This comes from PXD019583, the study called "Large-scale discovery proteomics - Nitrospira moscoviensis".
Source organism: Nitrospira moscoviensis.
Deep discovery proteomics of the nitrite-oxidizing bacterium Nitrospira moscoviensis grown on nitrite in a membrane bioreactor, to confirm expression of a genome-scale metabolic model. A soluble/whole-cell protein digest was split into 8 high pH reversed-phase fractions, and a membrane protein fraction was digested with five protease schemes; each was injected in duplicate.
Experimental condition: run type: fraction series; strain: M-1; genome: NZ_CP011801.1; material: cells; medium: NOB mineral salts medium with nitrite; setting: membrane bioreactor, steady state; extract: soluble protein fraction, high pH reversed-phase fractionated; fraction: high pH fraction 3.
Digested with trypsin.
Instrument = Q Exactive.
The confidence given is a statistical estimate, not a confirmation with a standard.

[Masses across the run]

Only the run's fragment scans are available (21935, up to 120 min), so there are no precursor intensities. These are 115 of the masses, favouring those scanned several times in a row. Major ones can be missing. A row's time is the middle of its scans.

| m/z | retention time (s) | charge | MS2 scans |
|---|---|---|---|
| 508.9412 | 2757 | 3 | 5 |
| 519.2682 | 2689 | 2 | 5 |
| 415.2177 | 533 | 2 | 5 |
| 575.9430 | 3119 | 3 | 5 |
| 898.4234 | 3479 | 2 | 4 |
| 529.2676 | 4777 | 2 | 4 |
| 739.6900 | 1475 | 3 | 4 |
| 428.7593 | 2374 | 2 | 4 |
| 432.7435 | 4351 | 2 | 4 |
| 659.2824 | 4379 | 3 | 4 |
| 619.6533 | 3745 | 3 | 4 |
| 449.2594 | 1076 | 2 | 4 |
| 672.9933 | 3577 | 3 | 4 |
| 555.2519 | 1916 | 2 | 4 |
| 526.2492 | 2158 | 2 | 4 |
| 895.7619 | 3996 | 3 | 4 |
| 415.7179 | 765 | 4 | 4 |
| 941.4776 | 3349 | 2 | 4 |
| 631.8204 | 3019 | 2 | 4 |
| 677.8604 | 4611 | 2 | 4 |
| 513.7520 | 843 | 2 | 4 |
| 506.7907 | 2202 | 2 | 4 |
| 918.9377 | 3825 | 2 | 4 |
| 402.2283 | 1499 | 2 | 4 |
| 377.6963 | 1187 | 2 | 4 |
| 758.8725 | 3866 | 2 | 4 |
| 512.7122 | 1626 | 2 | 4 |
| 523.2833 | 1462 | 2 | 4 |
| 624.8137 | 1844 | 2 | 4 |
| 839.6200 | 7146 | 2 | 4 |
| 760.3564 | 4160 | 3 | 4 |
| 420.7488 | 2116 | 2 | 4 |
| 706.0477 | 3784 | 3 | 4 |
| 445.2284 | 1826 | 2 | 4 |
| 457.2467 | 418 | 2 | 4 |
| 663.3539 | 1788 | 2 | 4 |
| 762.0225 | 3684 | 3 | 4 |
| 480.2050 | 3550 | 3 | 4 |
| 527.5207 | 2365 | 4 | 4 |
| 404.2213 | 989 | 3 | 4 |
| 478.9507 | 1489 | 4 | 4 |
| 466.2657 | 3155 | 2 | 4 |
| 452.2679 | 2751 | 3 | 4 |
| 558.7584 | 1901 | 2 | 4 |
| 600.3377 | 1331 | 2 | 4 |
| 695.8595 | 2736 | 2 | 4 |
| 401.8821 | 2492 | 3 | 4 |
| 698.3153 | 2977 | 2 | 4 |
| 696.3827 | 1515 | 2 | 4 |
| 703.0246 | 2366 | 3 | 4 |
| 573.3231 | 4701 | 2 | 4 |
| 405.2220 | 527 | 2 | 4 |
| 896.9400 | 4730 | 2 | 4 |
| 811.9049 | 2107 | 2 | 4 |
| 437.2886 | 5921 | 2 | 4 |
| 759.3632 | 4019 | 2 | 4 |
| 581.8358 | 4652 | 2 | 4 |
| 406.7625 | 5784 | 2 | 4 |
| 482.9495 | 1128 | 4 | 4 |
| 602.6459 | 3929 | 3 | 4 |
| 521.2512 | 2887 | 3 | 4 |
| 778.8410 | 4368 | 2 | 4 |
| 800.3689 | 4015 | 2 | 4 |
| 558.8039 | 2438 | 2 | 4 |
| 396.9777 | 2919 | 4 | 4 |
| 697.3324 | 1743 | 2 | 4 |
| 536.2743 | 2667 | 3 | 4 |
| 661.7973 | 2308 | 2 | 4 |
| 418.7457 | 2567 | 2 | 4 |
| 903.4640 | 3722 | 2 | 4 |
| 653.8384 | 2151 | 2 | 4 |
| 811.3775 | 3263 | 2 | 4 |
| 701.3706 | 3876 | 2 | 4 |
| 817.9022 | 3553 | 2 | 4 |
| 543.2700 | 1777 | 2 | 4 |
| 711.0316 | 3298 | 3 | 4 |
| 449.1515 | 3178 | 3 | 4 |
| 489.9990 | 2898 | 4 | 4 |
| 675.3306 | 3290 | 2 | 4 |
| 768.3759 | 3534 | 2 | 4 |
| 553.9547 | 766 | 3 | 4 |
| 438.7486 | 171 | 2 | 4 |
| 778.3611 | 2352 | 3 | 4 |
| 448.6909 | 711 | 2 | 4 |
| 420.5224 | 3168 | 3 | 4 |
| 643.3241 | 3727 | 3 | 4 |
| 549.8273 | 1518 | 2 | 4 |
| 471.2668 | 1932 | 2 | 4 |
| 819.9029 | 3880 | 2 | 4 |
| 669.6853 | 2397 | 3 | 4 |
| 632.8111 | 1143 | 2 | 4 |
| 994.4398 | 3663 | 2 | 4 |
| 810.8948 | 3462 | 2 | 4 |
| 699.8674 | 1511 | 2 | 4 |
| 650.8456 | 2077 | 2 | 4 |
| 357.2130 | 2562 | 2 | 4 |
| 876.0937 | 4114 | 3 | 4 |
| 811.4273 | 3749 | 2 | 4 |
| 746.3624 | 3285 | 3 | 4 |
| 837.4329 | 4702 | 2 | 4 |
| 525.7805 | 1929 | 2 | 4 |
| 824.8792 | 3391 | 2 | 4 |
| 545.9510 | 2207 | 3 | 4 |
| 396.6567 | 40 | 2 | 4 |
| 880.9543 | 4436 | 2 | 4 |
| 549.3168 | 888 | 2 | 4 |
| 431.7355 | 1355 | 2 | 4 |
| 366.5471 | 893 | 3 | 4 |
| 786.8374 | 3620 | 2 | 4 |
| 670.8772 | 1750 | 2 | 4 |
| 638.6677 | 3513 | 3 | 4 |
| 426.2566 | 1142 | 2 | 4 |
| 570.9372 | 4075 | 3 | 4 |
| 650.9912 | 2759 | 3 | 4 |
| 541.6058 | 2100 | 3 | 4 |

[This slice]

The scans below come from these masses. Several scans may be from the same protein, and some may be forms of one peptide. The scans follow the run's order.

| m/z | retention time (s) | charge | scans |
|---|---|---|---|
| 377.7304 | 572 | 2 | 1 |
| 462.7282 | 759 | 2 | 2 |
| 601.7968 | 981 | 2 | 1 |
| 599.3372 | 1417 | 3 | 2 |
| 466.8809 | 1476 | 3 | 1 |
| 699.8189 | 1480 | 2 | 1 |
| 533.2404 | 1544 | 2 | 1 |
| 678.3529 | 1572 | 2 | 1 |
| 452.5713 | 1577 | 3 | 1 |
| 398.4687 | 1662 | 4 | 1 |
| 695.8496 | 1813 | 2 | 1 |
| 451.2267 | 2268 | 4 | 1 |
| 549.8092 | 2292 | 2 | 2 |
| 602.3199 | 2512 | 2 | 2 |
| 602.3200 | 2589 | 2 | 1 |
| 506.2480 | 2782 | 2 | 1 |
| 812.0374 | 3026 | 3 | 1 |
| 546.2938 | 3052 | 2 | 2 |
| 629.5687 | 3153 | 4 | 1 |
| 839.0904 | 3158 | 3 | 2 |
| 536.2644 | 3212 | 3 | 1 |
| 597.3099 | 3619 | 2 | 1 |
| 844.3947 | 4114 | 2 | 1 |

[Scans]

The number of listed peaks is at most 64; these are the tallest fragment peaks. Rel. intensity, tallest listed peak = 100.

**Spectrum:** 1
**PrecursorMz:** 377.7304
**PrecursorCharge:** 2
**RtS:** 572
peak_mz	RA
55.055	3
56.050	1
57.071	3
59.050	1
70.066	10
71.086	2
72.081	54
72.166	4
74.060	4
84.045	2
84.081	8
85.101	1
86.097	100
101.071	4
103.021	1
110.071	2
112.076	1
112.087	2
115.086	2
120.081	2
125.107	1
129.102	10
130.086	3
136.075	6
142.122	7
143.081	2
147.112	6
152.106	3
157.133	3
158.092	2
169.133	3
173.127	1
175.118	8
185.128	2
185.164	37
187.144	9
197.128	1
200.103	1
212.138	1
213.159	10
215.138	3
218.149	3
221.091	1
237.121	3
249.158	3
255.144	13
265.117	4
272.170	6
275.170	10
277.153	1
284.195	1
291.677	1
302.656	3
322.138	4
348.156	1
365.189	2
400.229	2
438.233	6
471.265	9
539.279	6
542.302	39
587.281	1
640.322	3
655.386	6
Ranking:
- VLAAQPR (99%)
Protein: Uncharacterized protein (NITMOv2_1002, A0A0K2G9A6)
What each peak is:
mz,ion
70.066,immonium P
72.081,immonium V
84.045,immonium Q-NH3
86.097,immonium L/I
101.071,immonium Q
112.087,immonium R-NH3
115.086,internal-AA-CO
143.081,internal-AA
157.133,internal-LA-CO
158.092,y1-NH3
175.118,y1
185.128,internal-LA
185.164,a2
200.103,internal-AQ
213.159,b2
255.144,y2-NH3
272.170,y2
284.195,b3
400.229,y3
471.265,y4
542.302,y5
655.386,y6

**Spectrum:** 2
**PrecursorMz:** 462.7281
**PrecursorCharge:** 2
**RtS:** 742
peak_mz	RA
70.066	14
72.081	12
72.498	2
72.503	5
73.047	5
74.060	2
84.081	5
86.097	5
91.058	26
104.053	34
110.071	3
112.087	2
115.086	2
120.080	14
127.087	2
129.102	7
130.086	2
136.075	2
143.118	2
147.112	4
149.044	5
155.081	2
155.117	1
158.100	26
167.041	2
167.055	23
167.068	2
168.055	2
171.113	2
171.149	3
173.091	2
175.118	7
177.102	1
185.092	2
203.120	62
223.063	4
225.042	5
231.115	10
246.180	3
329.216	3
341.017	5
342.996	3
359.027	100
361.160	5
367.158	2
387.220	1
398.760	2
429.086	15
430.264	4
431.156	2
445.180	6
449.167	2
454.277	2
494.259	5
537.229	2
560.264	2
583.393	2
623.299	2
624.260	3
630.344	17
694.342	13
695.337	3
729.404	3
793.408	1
Ranking:
- MVAETM[Oxidation]VK (99%)
Protein: Penicillin-binding protein activator LpoB (NITMOv2_3177, A0A0K2GF46)
What each peak is:
mz,ion
72.081,immonium V
74.060,immonium T
84.081,immonium K-NH3
104.053,immonium M
129.102,y1-H2O
130.086,y1-NH3
147.112,y1
203.120,a2
231.115,b2
246.180,y2
329.216,y3-CH4SO
430.264,y4-CH4SO
449.167,internal-AETM[Oxidation]
494.259,y4
623.299,y5
630.344,y6-CH4SO
694.342,y6
793.408,y7

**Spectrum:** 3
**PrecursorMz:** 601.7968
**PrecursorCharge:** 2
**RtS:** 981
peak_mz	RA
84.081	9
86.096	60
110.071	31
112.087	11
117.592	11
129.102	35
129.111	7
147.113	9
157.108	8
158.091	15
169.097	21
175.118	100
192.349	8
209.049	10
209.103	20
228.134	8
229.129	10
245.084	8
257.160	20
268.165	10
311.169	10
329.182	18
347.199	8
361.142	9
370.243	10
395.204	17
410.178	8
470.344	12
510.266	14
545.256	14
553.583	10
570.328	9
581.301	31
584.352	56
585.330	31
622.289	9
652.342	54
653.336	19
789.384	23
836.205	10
Ranking:
- IGGDAHAAYTAR (99%)
Protein: Uncharacterized protein (NITMOv2_1002, A0A0K2G9A6)
What each peak is:
mz,ion
86.096,immonium L/I
110.071,immonium H
112.087,immonium R-NH3
157.108,y1-H2O
158.091,y1-NH3
175.118,y1
209.103,internal-AH
228.134,b3
229.129,y2-NH3
347.199,y3
395.204,y7^2
510.266,y4
545.256,y11^2
581.301,y5
622.289,b7
652.342,y6

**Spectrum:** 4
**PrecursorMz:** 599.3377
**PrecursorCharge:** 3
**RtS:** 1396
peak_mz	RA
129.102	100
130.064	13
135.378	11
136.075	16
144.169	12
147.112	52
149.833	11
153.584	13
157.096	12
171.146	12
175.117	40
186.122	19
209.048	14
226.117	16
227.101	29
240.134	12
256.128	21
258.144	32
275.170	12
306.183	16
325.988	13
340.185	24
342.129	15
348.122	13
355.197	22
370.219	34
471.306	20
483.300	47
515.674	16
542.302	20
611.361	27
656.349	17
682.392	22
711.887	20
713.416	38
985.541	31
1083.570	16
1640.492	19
Ranking:
- RAAAIQATGKDPELVQK (99%)
Protein: Uncharacterized protein (NITMOv2_0810, A0A0K2G8H9)
What each peak is:
mz,ion
129.102,y1-H2O
147.112,y1
258.144,y2-NH3
275.170,y2
306.183,b6^2
340.185,internal-PEL
342.129,internal-DPE
370.219,b4
483.300,b5
542.302,b11^2
611.361,b6
682.392,b7
711.887,b14^2
713.416,y6
1083.570,b11

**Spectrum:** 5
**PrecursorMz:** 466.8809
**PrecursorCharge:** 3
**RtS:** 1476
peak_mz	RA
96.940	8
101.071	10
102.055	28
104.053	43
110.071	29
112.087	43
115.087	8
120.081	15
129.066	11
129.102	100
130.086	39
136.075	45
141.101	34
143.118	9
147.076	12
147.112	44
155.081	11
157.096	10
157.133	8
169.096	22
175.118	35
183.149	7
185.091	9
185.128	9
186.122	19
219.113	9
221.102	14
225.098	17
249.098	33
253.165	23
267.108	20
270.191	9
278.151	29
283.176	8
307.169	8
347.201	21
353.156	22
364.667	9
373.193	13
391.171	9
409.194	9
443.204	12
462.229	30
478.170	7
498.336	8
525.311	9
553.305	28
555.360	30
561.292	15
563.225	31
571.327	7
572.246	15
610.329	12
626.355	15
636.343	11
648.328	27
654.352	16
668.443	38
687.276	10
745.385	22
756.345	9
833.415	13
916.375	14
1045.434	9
Ranking:
- APGKETGADYMMK (99%)
Protein: Penicillin-binding protein activator LpoB (NITMOv2_3177, A0A0K2GF46)
What each peak is:
mz,ion
102.055,immonium E
104.053,immonium M
129.102,y1-H2O
130.086,y1-NH3
136.075,immonium Y
141.101,a2
147.112,y1
169.096,b2
278.151,y2
283.176,internal-PGK
409.194,y3
443.204,y12^3
572.246,y4
687.276,y5
916.375,y8
1045.434,y9
Probable second peptide in the scan: LRPGETPSVDTAR (3+, m/z 466.91): y1 175.118, b2 270.191, y3 347.201, y4 462.229, b5 553.305, y5 561.292, y6 648.328, b6 654.352

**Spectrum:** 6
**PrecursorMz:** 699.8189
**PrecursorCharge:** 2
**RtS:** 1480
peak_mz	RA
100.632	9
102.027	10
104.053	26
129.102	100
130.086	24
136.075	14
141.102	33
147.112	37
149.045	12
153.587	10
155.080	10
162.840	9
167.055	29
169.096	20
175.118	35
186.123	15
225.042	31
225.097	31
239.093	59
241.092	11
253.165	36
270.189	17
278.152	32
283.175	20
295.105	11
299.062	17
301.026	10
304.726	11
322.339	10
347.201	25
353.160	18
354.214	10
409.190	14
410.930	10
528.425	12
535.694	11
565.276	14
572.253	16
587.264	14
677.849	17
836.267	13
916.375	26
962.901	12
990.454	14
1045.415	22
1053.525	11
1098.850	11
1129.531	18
The same neutral mass as scan 5, in a different charge state and at about the same time. Recurring here: scan 5's b2, y1, y2, y3, y4, y8 and y9.
Ranking:
- APGKETGADYMMK (99%)
Protein: Penicillin-binding protein activator LpoB (NITMOv2_3177, A0A0K2GF46)
What each peak is:
mz,ion
104.053,immonium M
129.102,y1-H2O
130.086,y1-NH3
136.075,immonium Y
141.102,a2
147.112,y1
169.096,b2
278.152,y2
283.175,internal-PGK
354.214,b4
409.190,y3
572.253,y4
587.264,y10^2
916.375,y8
990.454,b10
1045.415,y9

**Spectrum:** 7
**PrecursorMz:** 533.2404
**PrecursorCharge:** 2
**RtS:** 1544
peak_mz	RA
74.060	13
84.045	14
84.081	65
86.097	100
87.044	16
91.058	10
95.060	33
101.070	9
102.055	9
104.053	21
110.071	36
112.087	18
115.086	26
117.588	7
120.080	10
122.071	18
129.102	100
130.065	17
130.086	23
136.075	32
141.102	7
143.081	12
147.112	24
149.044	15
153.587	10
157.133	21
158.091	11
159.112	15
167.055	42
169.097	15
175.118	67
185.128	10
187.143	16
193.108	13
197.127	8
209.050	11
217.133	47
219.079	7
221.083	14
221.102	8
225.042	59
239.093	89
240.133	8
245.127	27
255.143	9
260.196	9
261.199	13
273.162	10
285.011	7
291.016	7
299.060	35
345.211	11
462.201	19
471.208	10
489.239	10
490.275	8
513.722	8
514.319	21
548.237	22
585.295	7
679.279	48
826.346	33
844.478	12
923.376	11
Ranking:
- AAPFMSNGDR (99%)
Protein: Uncharacterized protein (NITMOv2_2263, A0A0K2GCT6)
What each peak is:
mz,ion
104.053,immonium M
112.087,immonium R-NH3
115.086,a2
120.080,immonium F
143.081,b2
158.091,y1-NH3
175.118,y1
240.133,b3
462.201,y8^2
548.237,y5
679.279,y6
826.346,y7

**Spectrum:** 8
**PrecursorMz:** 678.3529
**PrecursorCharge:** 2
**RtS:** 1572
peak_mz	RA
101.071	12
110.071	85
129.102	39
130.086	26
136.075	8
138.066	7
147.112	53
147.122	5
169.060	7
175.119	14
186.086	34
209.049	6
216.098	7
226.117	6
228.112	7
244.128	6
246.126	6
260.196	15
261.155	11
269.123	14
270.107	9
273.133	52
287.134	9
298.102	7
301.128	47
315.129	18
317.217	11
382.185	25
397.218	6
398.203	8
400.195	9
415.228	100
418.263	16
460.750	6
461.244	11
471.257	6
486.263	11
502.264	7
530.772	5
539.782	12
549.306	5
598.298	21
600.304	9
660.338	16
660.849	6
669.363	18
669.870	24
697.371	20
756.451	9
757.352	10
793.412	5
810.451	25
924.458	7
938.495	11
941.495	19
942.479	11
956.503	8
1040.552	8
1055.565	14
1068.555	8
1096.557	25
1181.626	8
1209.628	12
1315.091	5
Ranking:
- HYVTAANLAPGNK (99%)
Protein: Uncharacterized protein (NITMOv2_2263, A0A0K2GCT6)
What each peak is:
mz,ion
110.071,immonium H
129.102,y1-H2O
130.086,y1-NH3
136.075,immonium Y
147.112,y1
186.086,internal-AN
226.117,internal-APG
244.128,y2-NH3
261.155,y2
269.123,internal-PGN
273.133,a2
301.128,b2
382.185,b3-H2O
397.218,y4-H2O
398.203,y4-NH3
400.195,b3
415.228,y4
486.263,y5
757.352,b7
924.458,b9-NH3
938.495,y10-H2O
956.503,y10
1055.565,y11
Probable second peptide in the scan: QSVREPLQTGIK (2+, m/z 678.38): b2 216.098, y2 260.196, y3 317.217, y4 418.263, b5 600.304, y7 756.451

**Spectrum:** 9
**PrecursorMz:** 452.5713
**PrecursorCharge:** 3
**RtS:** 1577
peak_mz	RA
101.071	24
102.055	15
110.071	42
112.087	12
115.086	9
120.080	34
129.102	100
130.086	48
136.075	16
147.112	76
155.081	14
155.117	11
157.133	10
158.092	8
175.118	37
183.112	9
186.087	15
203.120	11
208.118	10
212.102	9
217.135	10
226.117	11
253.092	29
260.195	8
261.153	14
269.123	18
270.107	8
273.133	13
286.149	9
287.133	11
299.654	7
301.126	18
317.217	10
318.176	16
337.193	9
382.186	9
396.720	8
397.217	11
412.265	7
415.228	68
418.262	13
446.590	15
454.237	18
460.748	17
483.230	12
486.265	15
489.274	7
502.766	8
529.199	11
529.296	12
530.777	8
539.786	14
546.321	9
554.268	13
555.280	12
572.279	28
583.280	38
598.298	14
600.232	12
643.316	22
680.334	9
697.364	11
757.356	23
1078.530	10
The same neutral mass as scan 8, in a different charge state and at about the same time. Shared peaks include that scan's b2, b7, y1, y2, y4 and y5.
Ranking:
- HYVTAANLAPGNK (99%)
Protein: Uncharacterized protein (NITMOv2_2263, A0A0K2GCT6)
What each peak is:
mz,ion
110.071,immonium H
129.102,y1-H2O
130.086,y1-NH3
136.075,immonium Y
147.112,y1
208.118,y4^2
226.117,internal-APG
261.153,y2
269.123,internal-PGN
273.133,a2
301.126,b2
318.176,y3
382.186,b3-H2O
397.217,y4-H2O
415.228,y4
483.230,b4-H2O
486.265,y5
554.268,b5-H2O
572.279,b5
643.316,b6
757.356,b7
1078.530,b11-NH3

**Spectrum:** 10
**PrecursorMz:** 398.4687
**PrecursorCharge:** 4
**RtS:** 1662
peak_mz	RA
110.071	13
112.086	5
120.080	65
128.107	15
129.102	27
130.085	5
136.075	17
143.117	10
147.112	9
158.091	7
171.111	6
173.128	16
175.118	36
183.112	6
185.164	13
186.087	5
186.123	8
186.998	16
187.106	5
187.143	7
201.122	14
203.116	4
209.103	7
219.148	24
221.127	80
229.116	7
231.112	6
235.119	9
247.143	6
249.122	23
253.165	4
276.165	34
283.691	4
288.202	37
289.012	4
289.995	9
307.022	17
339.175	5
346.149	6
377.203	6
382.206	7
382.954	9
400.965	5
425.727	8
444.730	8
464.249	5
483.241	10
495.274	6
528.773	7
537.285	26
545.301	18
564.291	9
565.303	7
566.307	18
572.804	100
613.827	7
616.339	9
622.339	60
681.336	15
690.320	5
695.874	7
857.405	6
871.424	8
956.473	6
Ranking:
- VTFVAGKGEREELR (99%)
Protein: Penicillin-binding protein activator LpoB (NITMOv2_3177, A0A0K2GF46)
What each peak is:
mz,ion
112.086,immonium R-NH3
120.080,immonium F
143.117,internal-VA-CO
158.091,y1-NH3
171.111,internal-VA
173.128,a2
175.118,y1
183.112,b2-H2O
186.123,internal-GK
201.122,b2
219.148,internal-FV-CO
221.127,internal-TF-CO
231.112,internal-TF-H2O
247.143,internal-FV
249.122,internal-TF
288.202,y2
382.206,y10^3
444.730,y7^2
464.249,y12^3
528.773,y9-NH3^2
537.285,y9^2
564.291,y10-NH3^2
572.804,y10^2
613.827,y11-NH3^2
622.339,y11^2
695.874,y12^2
871.424,y7-NH3

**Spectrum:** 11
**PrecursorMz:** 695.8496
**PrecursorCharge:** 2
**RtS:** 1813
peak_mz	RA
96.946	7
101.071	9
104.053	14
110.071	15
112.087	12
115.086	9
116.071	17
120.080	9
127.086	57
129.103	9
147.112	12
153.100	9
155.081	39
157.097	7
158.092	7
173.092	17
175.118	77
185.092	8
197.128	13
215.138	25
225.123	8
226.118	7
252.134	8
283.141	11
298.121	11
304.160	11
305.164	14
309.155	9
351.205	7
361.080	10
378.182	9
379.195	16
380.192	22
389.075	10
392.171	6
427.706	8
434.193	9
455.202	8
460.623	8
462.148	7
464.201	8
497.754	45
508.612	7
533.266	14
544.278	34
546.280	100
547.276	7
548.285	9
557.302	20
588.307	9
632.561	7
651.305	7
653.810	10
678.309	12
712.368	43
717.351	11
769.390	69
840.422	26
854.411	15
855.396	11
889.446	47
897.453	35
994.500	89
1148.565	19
Ranking:
- EIGPPGAGPAPSQGR (90%)
Protein: Lipoprotein (NITMOv2_2731, A0A0K2GDW1)
What each peak is:
mz,ion
101.071,immonium Q
112.087,immonium R-NH3
127.086,internal-GP-CO
155.081,internal-GP
157.097,internal-PS-CO
158.092,y1-NH3
175.118,y1
185.092,internal-PS
215.138,a2
225.123,b2-H2O
226.118,internal-PGA
252.134,internal-GPP
309.155,internal-GPPG
379.195,b4-H2O
380.192,internal-PPGAG
497.754,y11^2
533.266,b6-H2O
544.278,y5
546.280,y12^2
712.368,y7
769.390,y8
840.422,y9
897.453,y10
994.500,y11
1148.565,y13

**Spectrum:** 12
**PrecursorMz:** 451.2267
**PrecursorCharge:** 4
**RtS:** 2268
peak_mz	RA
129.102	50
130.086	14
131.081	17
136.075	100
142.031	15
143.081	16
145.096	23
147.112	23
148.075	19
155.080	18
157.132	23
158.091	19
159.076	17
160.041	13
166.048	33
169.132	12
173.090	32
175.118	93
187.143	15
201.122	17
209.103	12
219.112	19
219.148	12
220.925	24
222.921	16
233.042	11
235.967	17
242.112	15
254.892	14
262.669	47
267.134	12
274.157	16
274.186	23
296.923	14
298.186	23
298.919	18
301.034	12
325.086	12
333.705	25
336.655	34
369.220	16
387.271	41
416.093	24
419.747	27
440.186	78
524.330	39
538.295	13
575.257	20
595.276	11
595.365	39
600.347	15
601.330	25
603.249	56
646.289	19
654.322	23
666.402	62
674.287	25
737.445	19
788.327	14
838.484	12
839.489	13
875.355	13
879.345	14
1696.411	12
Ranking:
- EGDRYANSATAAAHLVR (99%)
Protein: Putative O-methyltransferase, family 2 (NITMOv2_3654, A0A0K2GGH7)
What each peak is:
mz,ion
136.075,immonium Y
143.081,internal-AA
145.096,internal-AT-CO
155.080,internal-AT-H2O
158.091,y1-NH3
159.076,a2
173.090,internal-AT
175.118,y1
209.103,internal-AH
262.669,y4^2
274.186,y2
298.186,y5^2
333.705,y6^2
369.220,y7^2
387.271,y3
419.747,y8^2
440.186,b4-H2O
524.330,y4
595.365,y5
603.249,b5-H2O
666.402,y6
674.287,b6-H2O
737.445,y7
788.327,b7-H2O
838.484,y8
875.355,b8-H2O

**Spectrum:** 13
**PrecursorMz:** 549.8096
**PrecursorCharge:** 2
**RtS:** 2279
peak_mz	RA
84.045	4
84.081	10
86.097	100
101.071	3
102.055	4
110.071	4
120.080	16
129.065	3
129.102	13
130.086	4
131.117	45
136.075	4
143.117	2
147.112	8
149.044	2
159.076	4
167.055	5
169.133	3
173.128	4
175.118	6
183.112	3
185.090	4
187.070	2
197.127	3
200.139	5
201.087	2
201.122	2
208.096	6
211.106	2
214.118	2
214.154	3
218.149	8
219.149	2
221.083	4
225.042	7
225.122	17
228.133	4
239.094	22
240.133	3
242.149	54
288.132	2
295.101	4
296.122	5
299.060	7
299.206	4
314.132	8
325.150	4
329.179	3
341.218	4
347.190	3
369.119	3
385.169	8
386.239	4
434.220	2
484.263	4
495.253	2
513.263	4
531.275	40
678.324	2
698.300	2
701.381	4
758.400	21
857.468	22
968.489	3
Ranking:
- LQVGGLPSEAK (99%)
Protein: ATP synthase epsilon chain (atpC, A0A0K2G708)
What each peak is:
mz,ion
84.045,immonium E-H2O
84.081,immonium K-NH3
86.097,immonium L/I
101.071,immonium Q
102.055,immonium E
129.102,y1-H2O
130.086,y1-NH3
147.112,y1
185.090,internal-PS
200.139,y2-H2O
201.087,internal-EA
201.122,y2-NH3
214.118,internal-VGG
214.154,a2
218.149,y2
225.122,b2-NH3
228.133,internal-QV
242.149,b2
296.122,internal-PSE-H2O
314.132,internal-PSE
329.179,y3-H2O
341.218,b3
347.190,y3
385.169,internal-PSEA
434.220,y4
484.263,y10-H2O^2
513.263,y5-H2O
531.275,y5
701.381,y7
758.400,y8
857.468,y9

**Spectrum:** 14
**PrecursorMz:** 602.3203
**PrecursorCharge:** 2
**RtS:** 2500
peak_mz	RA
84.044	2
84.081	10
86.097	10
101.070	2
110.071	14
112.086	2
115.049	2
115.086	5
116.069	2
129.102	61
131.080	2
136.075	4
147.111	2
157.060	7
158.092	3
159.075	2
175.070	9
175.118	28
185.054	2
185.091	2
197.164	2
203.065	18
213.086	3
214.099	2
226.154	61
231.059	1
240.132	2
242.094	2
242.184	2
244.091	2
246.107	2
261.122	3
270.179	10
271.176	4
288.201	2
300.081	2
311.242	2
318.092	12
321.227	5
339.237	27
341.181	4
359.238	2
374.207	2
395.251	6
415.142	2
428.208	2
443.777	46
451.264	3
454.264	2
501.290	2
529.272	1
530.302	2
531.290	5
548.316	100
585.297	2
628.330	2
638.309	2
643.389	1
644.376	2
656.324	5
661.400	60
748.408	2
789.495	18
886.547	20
Ranking:
- SDDPKLPYLR (99%)
Protein: DUF3209 domain-containing protein (NITMOv2_1591, A0A0K2GAP3)
What each peak is:
mz,ion
84.081,immonium K-NH3
86.097,immonium L/I
112.086,immonium R-NH3
136.075,immonium Y
158.092,y1-NH3
175.070,a2
175.118,y1
185.054,b2-H2O
185.091,internal-DP-CO
203.065,b2
213.086,internal-DP
226.154,internal-PK
231.059,internal-DD
242.184,internal-KL
261.122,internal-PY
271.176,y2-NH3
288.201,y2
300.081,b3-H2O
318.092,b3
339.237,internal-PKL
341.181,internal-DPK
374.207,internal-LPY
395.251,y6^2
415.142,b4
443.777,y7^2
451.264,y3
454.264,internal-DPKL
501.290,y8^2
530.302,y4-H2O
531.290,y4-NH3
548.316,y4
628.330,a6
638.309,b6-H2O
644.376,y5-NH3
656.324,b6
661.400,y5
789.495,y6
886.547,y7

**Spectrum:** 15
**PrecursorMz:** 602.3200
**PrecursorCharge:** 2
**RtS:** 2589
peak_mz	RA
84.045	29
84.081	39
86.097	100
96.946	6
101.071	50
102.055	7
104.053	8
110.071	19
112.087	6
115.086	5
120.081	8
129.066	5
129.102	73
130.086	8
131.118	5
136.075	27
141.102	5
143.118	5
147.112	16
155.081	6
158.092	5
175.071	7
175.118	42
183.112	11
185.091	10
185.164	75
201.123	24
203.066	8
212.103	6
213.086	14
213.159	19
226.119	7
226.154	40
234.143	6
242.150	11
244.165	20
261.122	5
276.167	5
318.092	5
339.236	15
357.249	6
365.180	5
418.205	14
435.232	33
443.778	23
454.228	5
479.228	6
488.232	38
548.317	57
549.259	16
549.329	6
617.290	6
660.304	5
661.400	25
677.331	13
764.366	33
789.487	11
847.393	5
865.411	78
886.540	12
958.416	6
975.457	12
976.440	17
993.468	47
The same precursor as scan 14. Recurring here: that scan's b2, b3, y1, y4, y5, y7 and y7^2.
Ranking:
- SDDPKLPYLR (99%)
Protein: DUF3209 domain-containing protein (NITMOv2_1591, A0A0K2GAP3)
What each peak is:
mz,ion
84.081,immonium K-NH3
86.097,immonium L/I
112.087,immonium R-NH3
136.075,immonium Y
158.092,y1-NH3
175.071,a2
175.118,y1
203.066,b2
318.092,b3
339.236,internal-PKL
443.778,y7^2
548.317,y4
661.400,y5
886.540,y7

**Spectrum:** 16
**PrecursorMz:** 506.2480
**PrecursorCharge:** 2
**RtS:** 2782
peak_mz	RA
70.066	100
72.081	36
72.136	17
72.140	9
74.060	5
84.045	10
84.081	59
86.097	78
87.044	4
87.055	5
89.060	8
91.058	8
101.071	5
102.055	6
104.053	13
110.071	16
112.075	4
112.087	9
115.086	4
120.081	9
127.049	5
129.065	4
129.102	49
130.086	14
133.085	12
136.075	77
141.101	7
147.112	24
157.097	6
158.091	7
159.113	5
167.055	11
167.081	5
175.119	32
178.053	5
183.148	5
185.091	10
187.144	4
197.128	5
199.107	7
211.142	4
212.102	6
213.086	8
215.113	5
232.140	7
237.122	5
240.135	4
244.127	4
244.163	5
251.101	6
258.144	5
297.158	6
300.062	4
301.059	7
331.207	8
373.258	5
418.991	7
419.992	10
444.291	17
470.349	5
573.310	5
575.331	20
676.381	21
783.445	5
Ranking:
- GDYTMLVGR (99%)
Protein: Pup--protein ligase (NITMOv2_0805, A0A0K2G8H4)
What each peak is:
mz,ion
72.081,immonium V
74.060,immonium T
86.097,immonium L/I
104.053,immonium M
112.087,immonium R-NH3
136.075,immonium Y
158.091,y1-NH3
175.119,y1
215.113,y2-NH3
232.140,y2
331.207,y3
444.291,y4
575.331,y5
676.381,y6

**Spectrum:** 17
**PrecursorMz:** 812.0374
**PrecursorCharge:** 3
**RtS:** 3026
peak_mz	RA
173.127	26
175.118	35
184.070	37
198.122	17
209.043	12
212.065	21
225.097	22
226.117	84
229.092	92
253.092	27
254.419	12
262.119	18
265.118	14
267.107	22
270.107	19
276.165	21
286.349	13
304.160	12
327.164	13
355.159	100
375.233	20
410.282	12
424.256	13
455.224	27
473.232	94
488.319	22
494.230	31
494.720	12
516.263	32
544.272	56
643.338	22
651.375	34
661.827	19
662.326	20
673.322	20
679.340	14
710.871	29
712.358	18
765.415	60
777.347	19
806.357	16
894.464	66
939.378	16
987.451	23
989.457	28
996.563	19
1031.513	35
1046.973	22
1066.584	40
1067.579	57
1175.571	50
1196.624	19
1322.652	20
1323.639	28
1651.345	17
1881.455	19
Ranking:
- NNIDHETDATFGSHENYLVTR at M+1 (99%)
Protein: Pup--protein ligase (NITMOv2_0805, A0A0K2G8H4)
What each peak is:
mz,ion
175.118,y1
212.065,b2-NH3
229.092,b2
276.165,y2
375.233,y3
488.319,y4
516.263,y8^2
651.375,y5
661.827,y11^2
662.326,y11^2 iso1
712.358,y12^2
765.415,y6
894.464,y7
939.378,b8
1031.513,y8
1175.571,y10
1322.652,y11

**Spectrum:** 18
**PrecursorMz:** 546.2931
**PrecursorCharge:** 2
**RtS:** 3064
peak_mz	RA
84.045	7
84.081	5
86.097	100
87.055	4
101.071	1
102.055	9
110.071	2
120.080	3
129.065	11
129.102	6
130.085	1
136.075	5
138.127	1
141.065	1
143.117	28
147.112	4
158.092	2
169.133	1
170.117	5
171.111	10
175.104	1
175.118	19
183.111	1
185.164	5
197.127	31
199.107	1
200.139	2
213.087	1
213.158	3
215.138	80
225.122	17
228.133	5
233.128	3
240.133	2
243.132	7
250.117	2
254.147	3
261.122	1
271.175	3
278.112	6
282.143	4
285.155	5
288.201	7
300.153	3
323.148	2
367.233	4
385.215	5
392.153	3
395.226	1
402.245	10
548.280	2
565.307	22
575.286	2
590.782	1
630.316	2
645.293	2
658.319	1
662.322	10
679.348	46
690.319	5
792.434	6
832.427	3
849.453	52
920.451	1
Ranking:
- EIGLNYNIR (99%)
Protein: Uncharacterized protein (NITMOv2_2263, A0A0K2GCT6)
What each peak is:
mz,ion
84.045,immonium E-H2O
86.097,immonium L/I
87.055,immonium N
102.055,a1
136.075,immonium Y
143.117,internal-IG-CO
158.092,y1-NH3
171.111,internal-IG
175.118,y1
200.139,internal-LN-CO
215.138,a2
225.122,b2-H2O
228.133,internal-LN
243.132,b2
250.117,internal-NY-CO
271.175,y2-NH3
278.112,internal-NY
282.143,b3-H2O
285.155,internal-GLN
288.201,y2
300.153,b3
385.215,y3-NH3
392.153,internal-NYN
395.226,b4-H2O
402.245,y3
548.280,y4-NH3
565.307,y4
662.322,y5-NH3
679.348,y5
792.434,y6
832.427,y7-NH3
849.453,y7

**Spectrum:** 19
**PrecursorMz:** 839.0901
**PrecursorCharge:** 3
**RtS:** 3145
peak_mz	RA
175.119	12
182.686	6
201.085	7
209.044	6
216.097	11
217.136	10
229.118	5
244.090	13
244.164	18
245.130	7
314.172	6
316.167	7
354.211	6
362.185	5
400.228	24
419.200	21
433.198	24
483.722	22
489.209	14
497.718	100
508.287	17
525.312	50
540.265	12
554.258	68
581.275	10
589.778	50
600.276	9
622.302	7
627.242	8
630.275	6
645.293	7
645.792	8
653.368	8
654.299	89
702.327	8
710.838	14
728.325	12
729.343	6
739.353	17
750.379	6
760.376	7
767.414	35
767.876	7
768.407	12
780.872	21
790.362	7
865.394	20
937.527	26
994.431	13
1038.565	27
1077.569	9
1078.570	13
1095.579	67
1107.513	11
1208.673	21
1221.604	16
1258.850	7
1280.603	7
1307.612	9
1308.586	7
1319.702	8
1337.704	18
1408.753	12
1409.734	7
Ranking:
- NEAERQHELAELGTVANQPGPVR (99%)
Protein: DUF3209 domain-containing protein (NITMOv2_1591, A0A0K2GAP3)
What each peak is:
mz,ion
175.119,y1
201.085,internal-EA
216.097,a2
244.090,b2
314.172,internal-ELA
354.211,y3-NH3
433.198,b7^2
489.209,b8-NH3^2
497.718,b8^2
508.287,y5-NH3
525.312,y5
554.258,b9^2
581.275,b10-NH3^2
589.778,b10^2
600.276,b5
645.293,b11-H2O^2
645.792,b11-NH3^2
653.368,y6
654.299,b11^2
702.327,b12-NH3^2
710.838,b12^2
728.325,b6
739.353,b13^2
750.379,y7-NH3
767.414,y7
780.872,b14-H2O^2
865.394,b7
937.527,y9
994.431,b8
1038.565,y10
1077.569,y11-H2O
1078.570,y11-NH3
1095.579,y11
1107.513,b9
1208.673,y12
1307.612,b11
1319.702,y13-H2O
1337.704,y13
1408.753,y14

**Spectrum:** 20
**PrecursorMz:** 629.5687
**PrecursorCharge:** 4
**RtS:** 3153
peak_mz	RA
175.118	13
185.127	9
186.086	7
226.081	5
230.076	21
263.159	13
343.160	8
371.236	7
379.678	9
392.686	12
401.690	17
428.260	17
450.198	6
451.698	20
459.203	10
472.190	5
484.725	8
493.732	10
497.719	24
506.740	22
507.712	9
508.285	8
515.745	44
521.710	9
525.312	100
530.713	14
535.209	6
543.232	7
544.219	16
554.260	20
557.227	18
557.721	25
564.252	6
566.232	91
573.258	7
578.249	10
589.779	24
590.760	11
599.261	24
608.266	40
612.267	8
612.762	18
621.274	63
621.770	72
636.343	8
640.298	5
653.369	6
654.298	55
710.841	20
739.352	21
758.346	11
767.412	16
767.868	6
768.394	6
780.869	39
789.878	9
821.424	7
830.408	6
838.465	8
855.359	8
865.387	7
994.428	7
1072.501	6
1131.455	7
The same neutral mass as scan 19, at another charge and at about the same time. The peaks in common include that scan's b10^2, b11^2, b12^2, b13^2, y1, y5, y6 and y7.
Ranking:
- NEAERQHELAELGTVANQPGPVR (99%)
Protein: DUF3209 domain-containing protein (NITMOv2_1591, A0A0K2GAP3)
What each peak is:
mz,ion
175.118,y1
226.081,b2-H2O
263.159,y5^2
371.236,y3
428.260,y4
497.719,b8^2
508.285,y5-NH3
525.312,y5
554.260,b9^2
589.779,b10^2
636.343,y6-NH3
653.369,y6
654.298,b11^2
710.841,b12^2
739.352,b13^2
767.412,y7
780.869,b14-H2O^2
789.878,b14^2
821.424,y8-NH3
830.408,b15-H2O^2
865.387,b7
994.428,b8

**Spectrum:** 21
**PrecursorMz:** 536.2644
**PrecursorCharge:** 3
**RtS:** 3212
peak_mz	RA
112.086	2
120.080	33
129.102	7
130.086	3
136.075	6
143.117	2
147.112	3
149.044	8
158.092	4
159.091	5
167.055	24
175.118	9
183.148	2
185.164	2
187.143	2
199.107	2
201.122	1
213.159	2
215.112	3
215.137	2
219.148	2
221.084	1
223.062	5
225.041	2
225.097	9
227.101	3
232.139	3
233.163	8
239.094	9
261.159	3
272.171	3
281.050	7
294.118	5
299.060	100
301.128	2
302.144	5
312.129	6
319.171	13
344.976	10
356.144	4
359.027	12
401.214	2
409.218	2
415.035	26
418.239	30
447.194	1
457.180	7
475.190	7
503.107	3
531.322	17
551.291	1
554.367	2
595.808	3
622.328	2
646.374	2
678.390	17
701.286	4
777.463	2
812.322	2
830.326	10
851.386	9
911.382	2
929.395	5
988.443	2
Ranking:
- SHSYPEEVFIVSGR (99%)
Protein: ChrR-like cupin domain-containing protein (NITMOv2_2323, A0A0K2GCR3)
What each peak is:
mz,ion
112.086,immonium R-NH3
120.080,immonium F
136.075,immonium Y
158.092,y1-NH3
175.118,y1
185.164,internal-IV-CO
199.107,internal-PE-CO
213.159,internal-IV
215.112,y2-NH3
225.097,b2
227.101,internal-PE
232.139,y2
233.163,internal-FI-CO
261.159,internal-FI
294.118,b3-H2O
302.144,y3-NH3
312.129,b3
319.171,y3
356.144,internal-PEE
401.214,y4-NH3
418.239,y4
447.194,a4
457.180,b4-H2O
475.190,b4
531.322,y5
678.390,y6
701.286,b6
777.463,y7
812.322,b7-H2O
830.326,b7
911.382,b8-H2O
929.395,b8

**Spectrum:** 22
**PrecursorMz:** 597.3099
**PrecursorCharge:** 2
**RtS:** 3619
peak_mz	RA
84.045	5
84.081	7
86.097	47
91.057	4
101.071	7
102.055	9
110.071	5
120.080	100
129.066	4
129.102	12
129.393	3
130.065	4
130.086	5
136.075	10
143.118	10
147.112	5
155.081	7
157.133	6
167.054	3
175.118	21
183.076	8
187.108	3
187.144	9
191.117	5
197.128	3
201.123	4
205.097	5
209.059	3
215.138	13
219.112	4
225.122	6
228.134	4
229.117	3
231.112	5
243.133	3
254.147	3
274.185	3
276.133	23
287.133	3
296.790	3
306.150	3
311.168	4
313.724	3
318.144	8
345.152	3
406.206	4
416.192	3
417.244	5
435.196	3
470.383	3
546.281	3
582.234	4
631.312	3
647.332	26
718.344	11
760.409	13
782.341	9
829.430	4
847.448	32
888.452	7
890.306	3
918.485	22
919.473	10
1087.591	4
Ranking:
- AGFASITELER (99%)
Protein: Putative O-methyltransferase, family 2 (NITMOv2_3654, A0A0K2GGH7)
What each peak is:
mz,ion
84.045,immonium E-H2O
86.097,immonium L/I
101.071,a2
102.055,immonium E
120.080,immonium F
129.066,b2
175.118,y1
187.144,internal-IT-CO
191.117,internal-FA-CO
197.128,internal-IT-H2O
201.123,internal-SI
205.097,internal-GF
215.138,internal-IT
219.112,internal-FA
225.122,internal-EL-H2O
243.133,internal-EL
276.133,b3
287.133,y2-NH3
416.192,b5-H2O
417.244,y3
546.281,y4
647.332,y5
760.409,y6
829.430,y7-H2O
847.448,y7
918.485,y8

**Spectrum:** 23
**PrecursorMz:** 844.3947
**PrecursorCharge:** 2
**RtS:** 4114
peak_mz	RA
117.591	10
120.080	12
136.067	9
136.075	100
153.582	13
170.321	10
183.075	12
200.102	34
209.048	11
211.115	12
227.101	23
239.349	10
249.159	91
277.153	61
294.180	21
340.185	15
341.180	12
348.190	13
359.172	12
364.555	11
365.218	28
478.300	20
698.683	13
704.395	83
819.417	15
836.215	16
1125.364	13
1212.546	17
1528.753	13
Ranking:
- YLAQYDDDPEIAFK (99%)
Protein: Uncharacterized protein (NITMOv2_1002, A0A0K2G9A6)
What each peak is:
mz,ion
120.080,immonium F
136.075,immonium Y
200.102,internal-AQ
227.101,internal-PE
249.159,a2
277.153,b2
294.180,y2
340.185,internal-PEI
348.190,b3
365.218,y3
478.300,y4
704.395,y6
819.417,y7
1212.546,y10

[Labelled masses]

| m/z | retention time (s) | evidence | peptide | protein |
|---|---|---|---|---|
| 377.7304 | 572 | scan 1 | VLAAQPR | Uncharacterized protein (A0A0K2G9A6) |
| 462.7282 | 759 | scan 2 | MVAETM[Oxidation]VK | Penicillin-binding protein activator LpoB (A0A0K2GF46) |
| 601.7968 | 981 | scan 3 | IGGDAHAAYTAR | Uncharacterized protein (A0A0K2G9A6) |
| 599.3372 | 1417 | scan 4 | RAAAIQATGKDPELVQK | Uncharacterized protein (A0A0K2G8H9) |
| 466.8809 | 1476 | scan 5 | APGKETGADYMMK | Penicillin-binding protein activator LpoB (A0A0K2GF46) |
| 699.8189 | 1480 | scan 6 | APGKETGADYMMK | Penicillin-binding protein activator LpoB (A0A0K2GF46) |
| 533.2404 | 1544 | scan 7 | AAPFMSNGDR | Uncharacterized protein (A0A0K2GCT6) |
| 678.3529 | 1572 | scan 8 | HYVTAANLAPGNK | Uncharacterized protein (A0A0K2GCT6) |
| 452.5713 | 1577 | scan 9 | HYVTAANLAPGNK | Uncharacterized protein (A0A0K2GCT6) |
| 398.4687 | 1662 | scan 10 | VTFVAGKGEREELR | Penicillin-binding protein activator LpoB (A0A0K2GF46) |
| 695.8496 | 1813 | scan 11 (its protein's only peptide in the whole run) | EIGPPGAGPAPSQGR | Lipoprotein (A0A0K2GDW1) (rests on one peptide) |
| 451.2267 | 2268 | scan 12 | EGDRYANSATAAAHLVR | Putative O-methyltransferase, family 2 (A0A0K2GGH7) |
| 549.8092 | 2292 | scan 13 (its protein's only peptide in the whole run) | LQVGGLPSEAK | atpC (rests on one peptide) |
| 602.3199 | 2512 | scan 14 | SDDPKLPYLR | DUF3209 domain-containing protein (A0A0K2GAP3) |
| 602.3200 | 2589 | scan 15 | SDDPKLPYLR | DUF3209 domain-containing protein (A0A0K2GAP3) |
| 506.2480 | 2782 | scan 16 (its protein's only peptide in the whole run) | GDYTMLVGR | Pup--protein ligase (A0A0K2G8H4) (rests on one peptide) |
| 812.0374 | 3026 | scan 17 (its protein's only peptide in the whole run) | NNIDHETDATFGSHENYLVTR at M+1 | Pup--protein ligase (A0A0K2G8H4) (rests on one peptide) |
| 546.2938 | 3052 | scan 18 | EIGLNYNIR | Uncharacterized protein (A0A0K2GCT6) |
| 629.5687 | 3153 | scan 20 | NEAERQHELAELGTVANQPGPVR | DUF3209 domain-containing protein (A0A0K2GAP3) |
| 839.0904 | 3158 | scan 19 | NEAERQHELAELGTVANQPGPVR | DUF3209 domain-containing protein (A0A0K2GAP3) |
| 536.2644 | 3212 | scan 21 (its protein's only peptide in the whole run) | SHSYPEEVFIVSGR | ChrR-like cupin domain-containing protein (A0A0K2GCR3) (rests on one peptide) |
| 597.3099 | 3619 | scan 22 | AGFASITELER | Putative O-methyltransferase, family 2 (A0A0K2GGH7) |
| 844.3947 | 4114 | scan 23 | YLAQYDDDPEIAFK | Uncharacterized protein (A0A0K2G9A6) |

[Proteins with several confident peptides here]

- Scans 1, 3 and 23: 3 peptides of Uncharacterized protein (NITMOv2_1002, A0A0K2G9A6). These scans cover residues 88-101, 159-165 and 481-492 of its 526 residues.
- Scans 2, 5, 6 and 10: 3 peptides of Penicillin-binding protein activator LpoB (NITMOv2_3177, A0A0K2GF46). These scans cover residues 50-57, 110-123 and 140-152 of its 203 residues.
- Scans 7, 8, 9 and 18: 3 peptides of Uncharacterized protein (NITMOv2_2263, A0A0K2GCT6). These scans cover residues 43-52, 99-111 and 121-129 of its 142 residues.
- Scans 12 and 22: 2 peptides of Putative O-methyltransferase, family 2 (NITMOv2_3654, A0A0K2GGH7). These scans cover residues 73-89 and 309-319 of its 327 residues.
- Scans 14, 15, 19 and 20: 2 peptides of DUF3209 domain-containing protein (NITMOv2_1591, A0A0K2GAP3). These scans cover residues 21-43 and 74-83 of its 124 residues.
- Scans 16 and 17: 2 peptides of Pup--protein ligase (NITMOv2_0805, A0A0K2G8H4). These scans cover residues 121-141 and 349-357 of its 498 residues.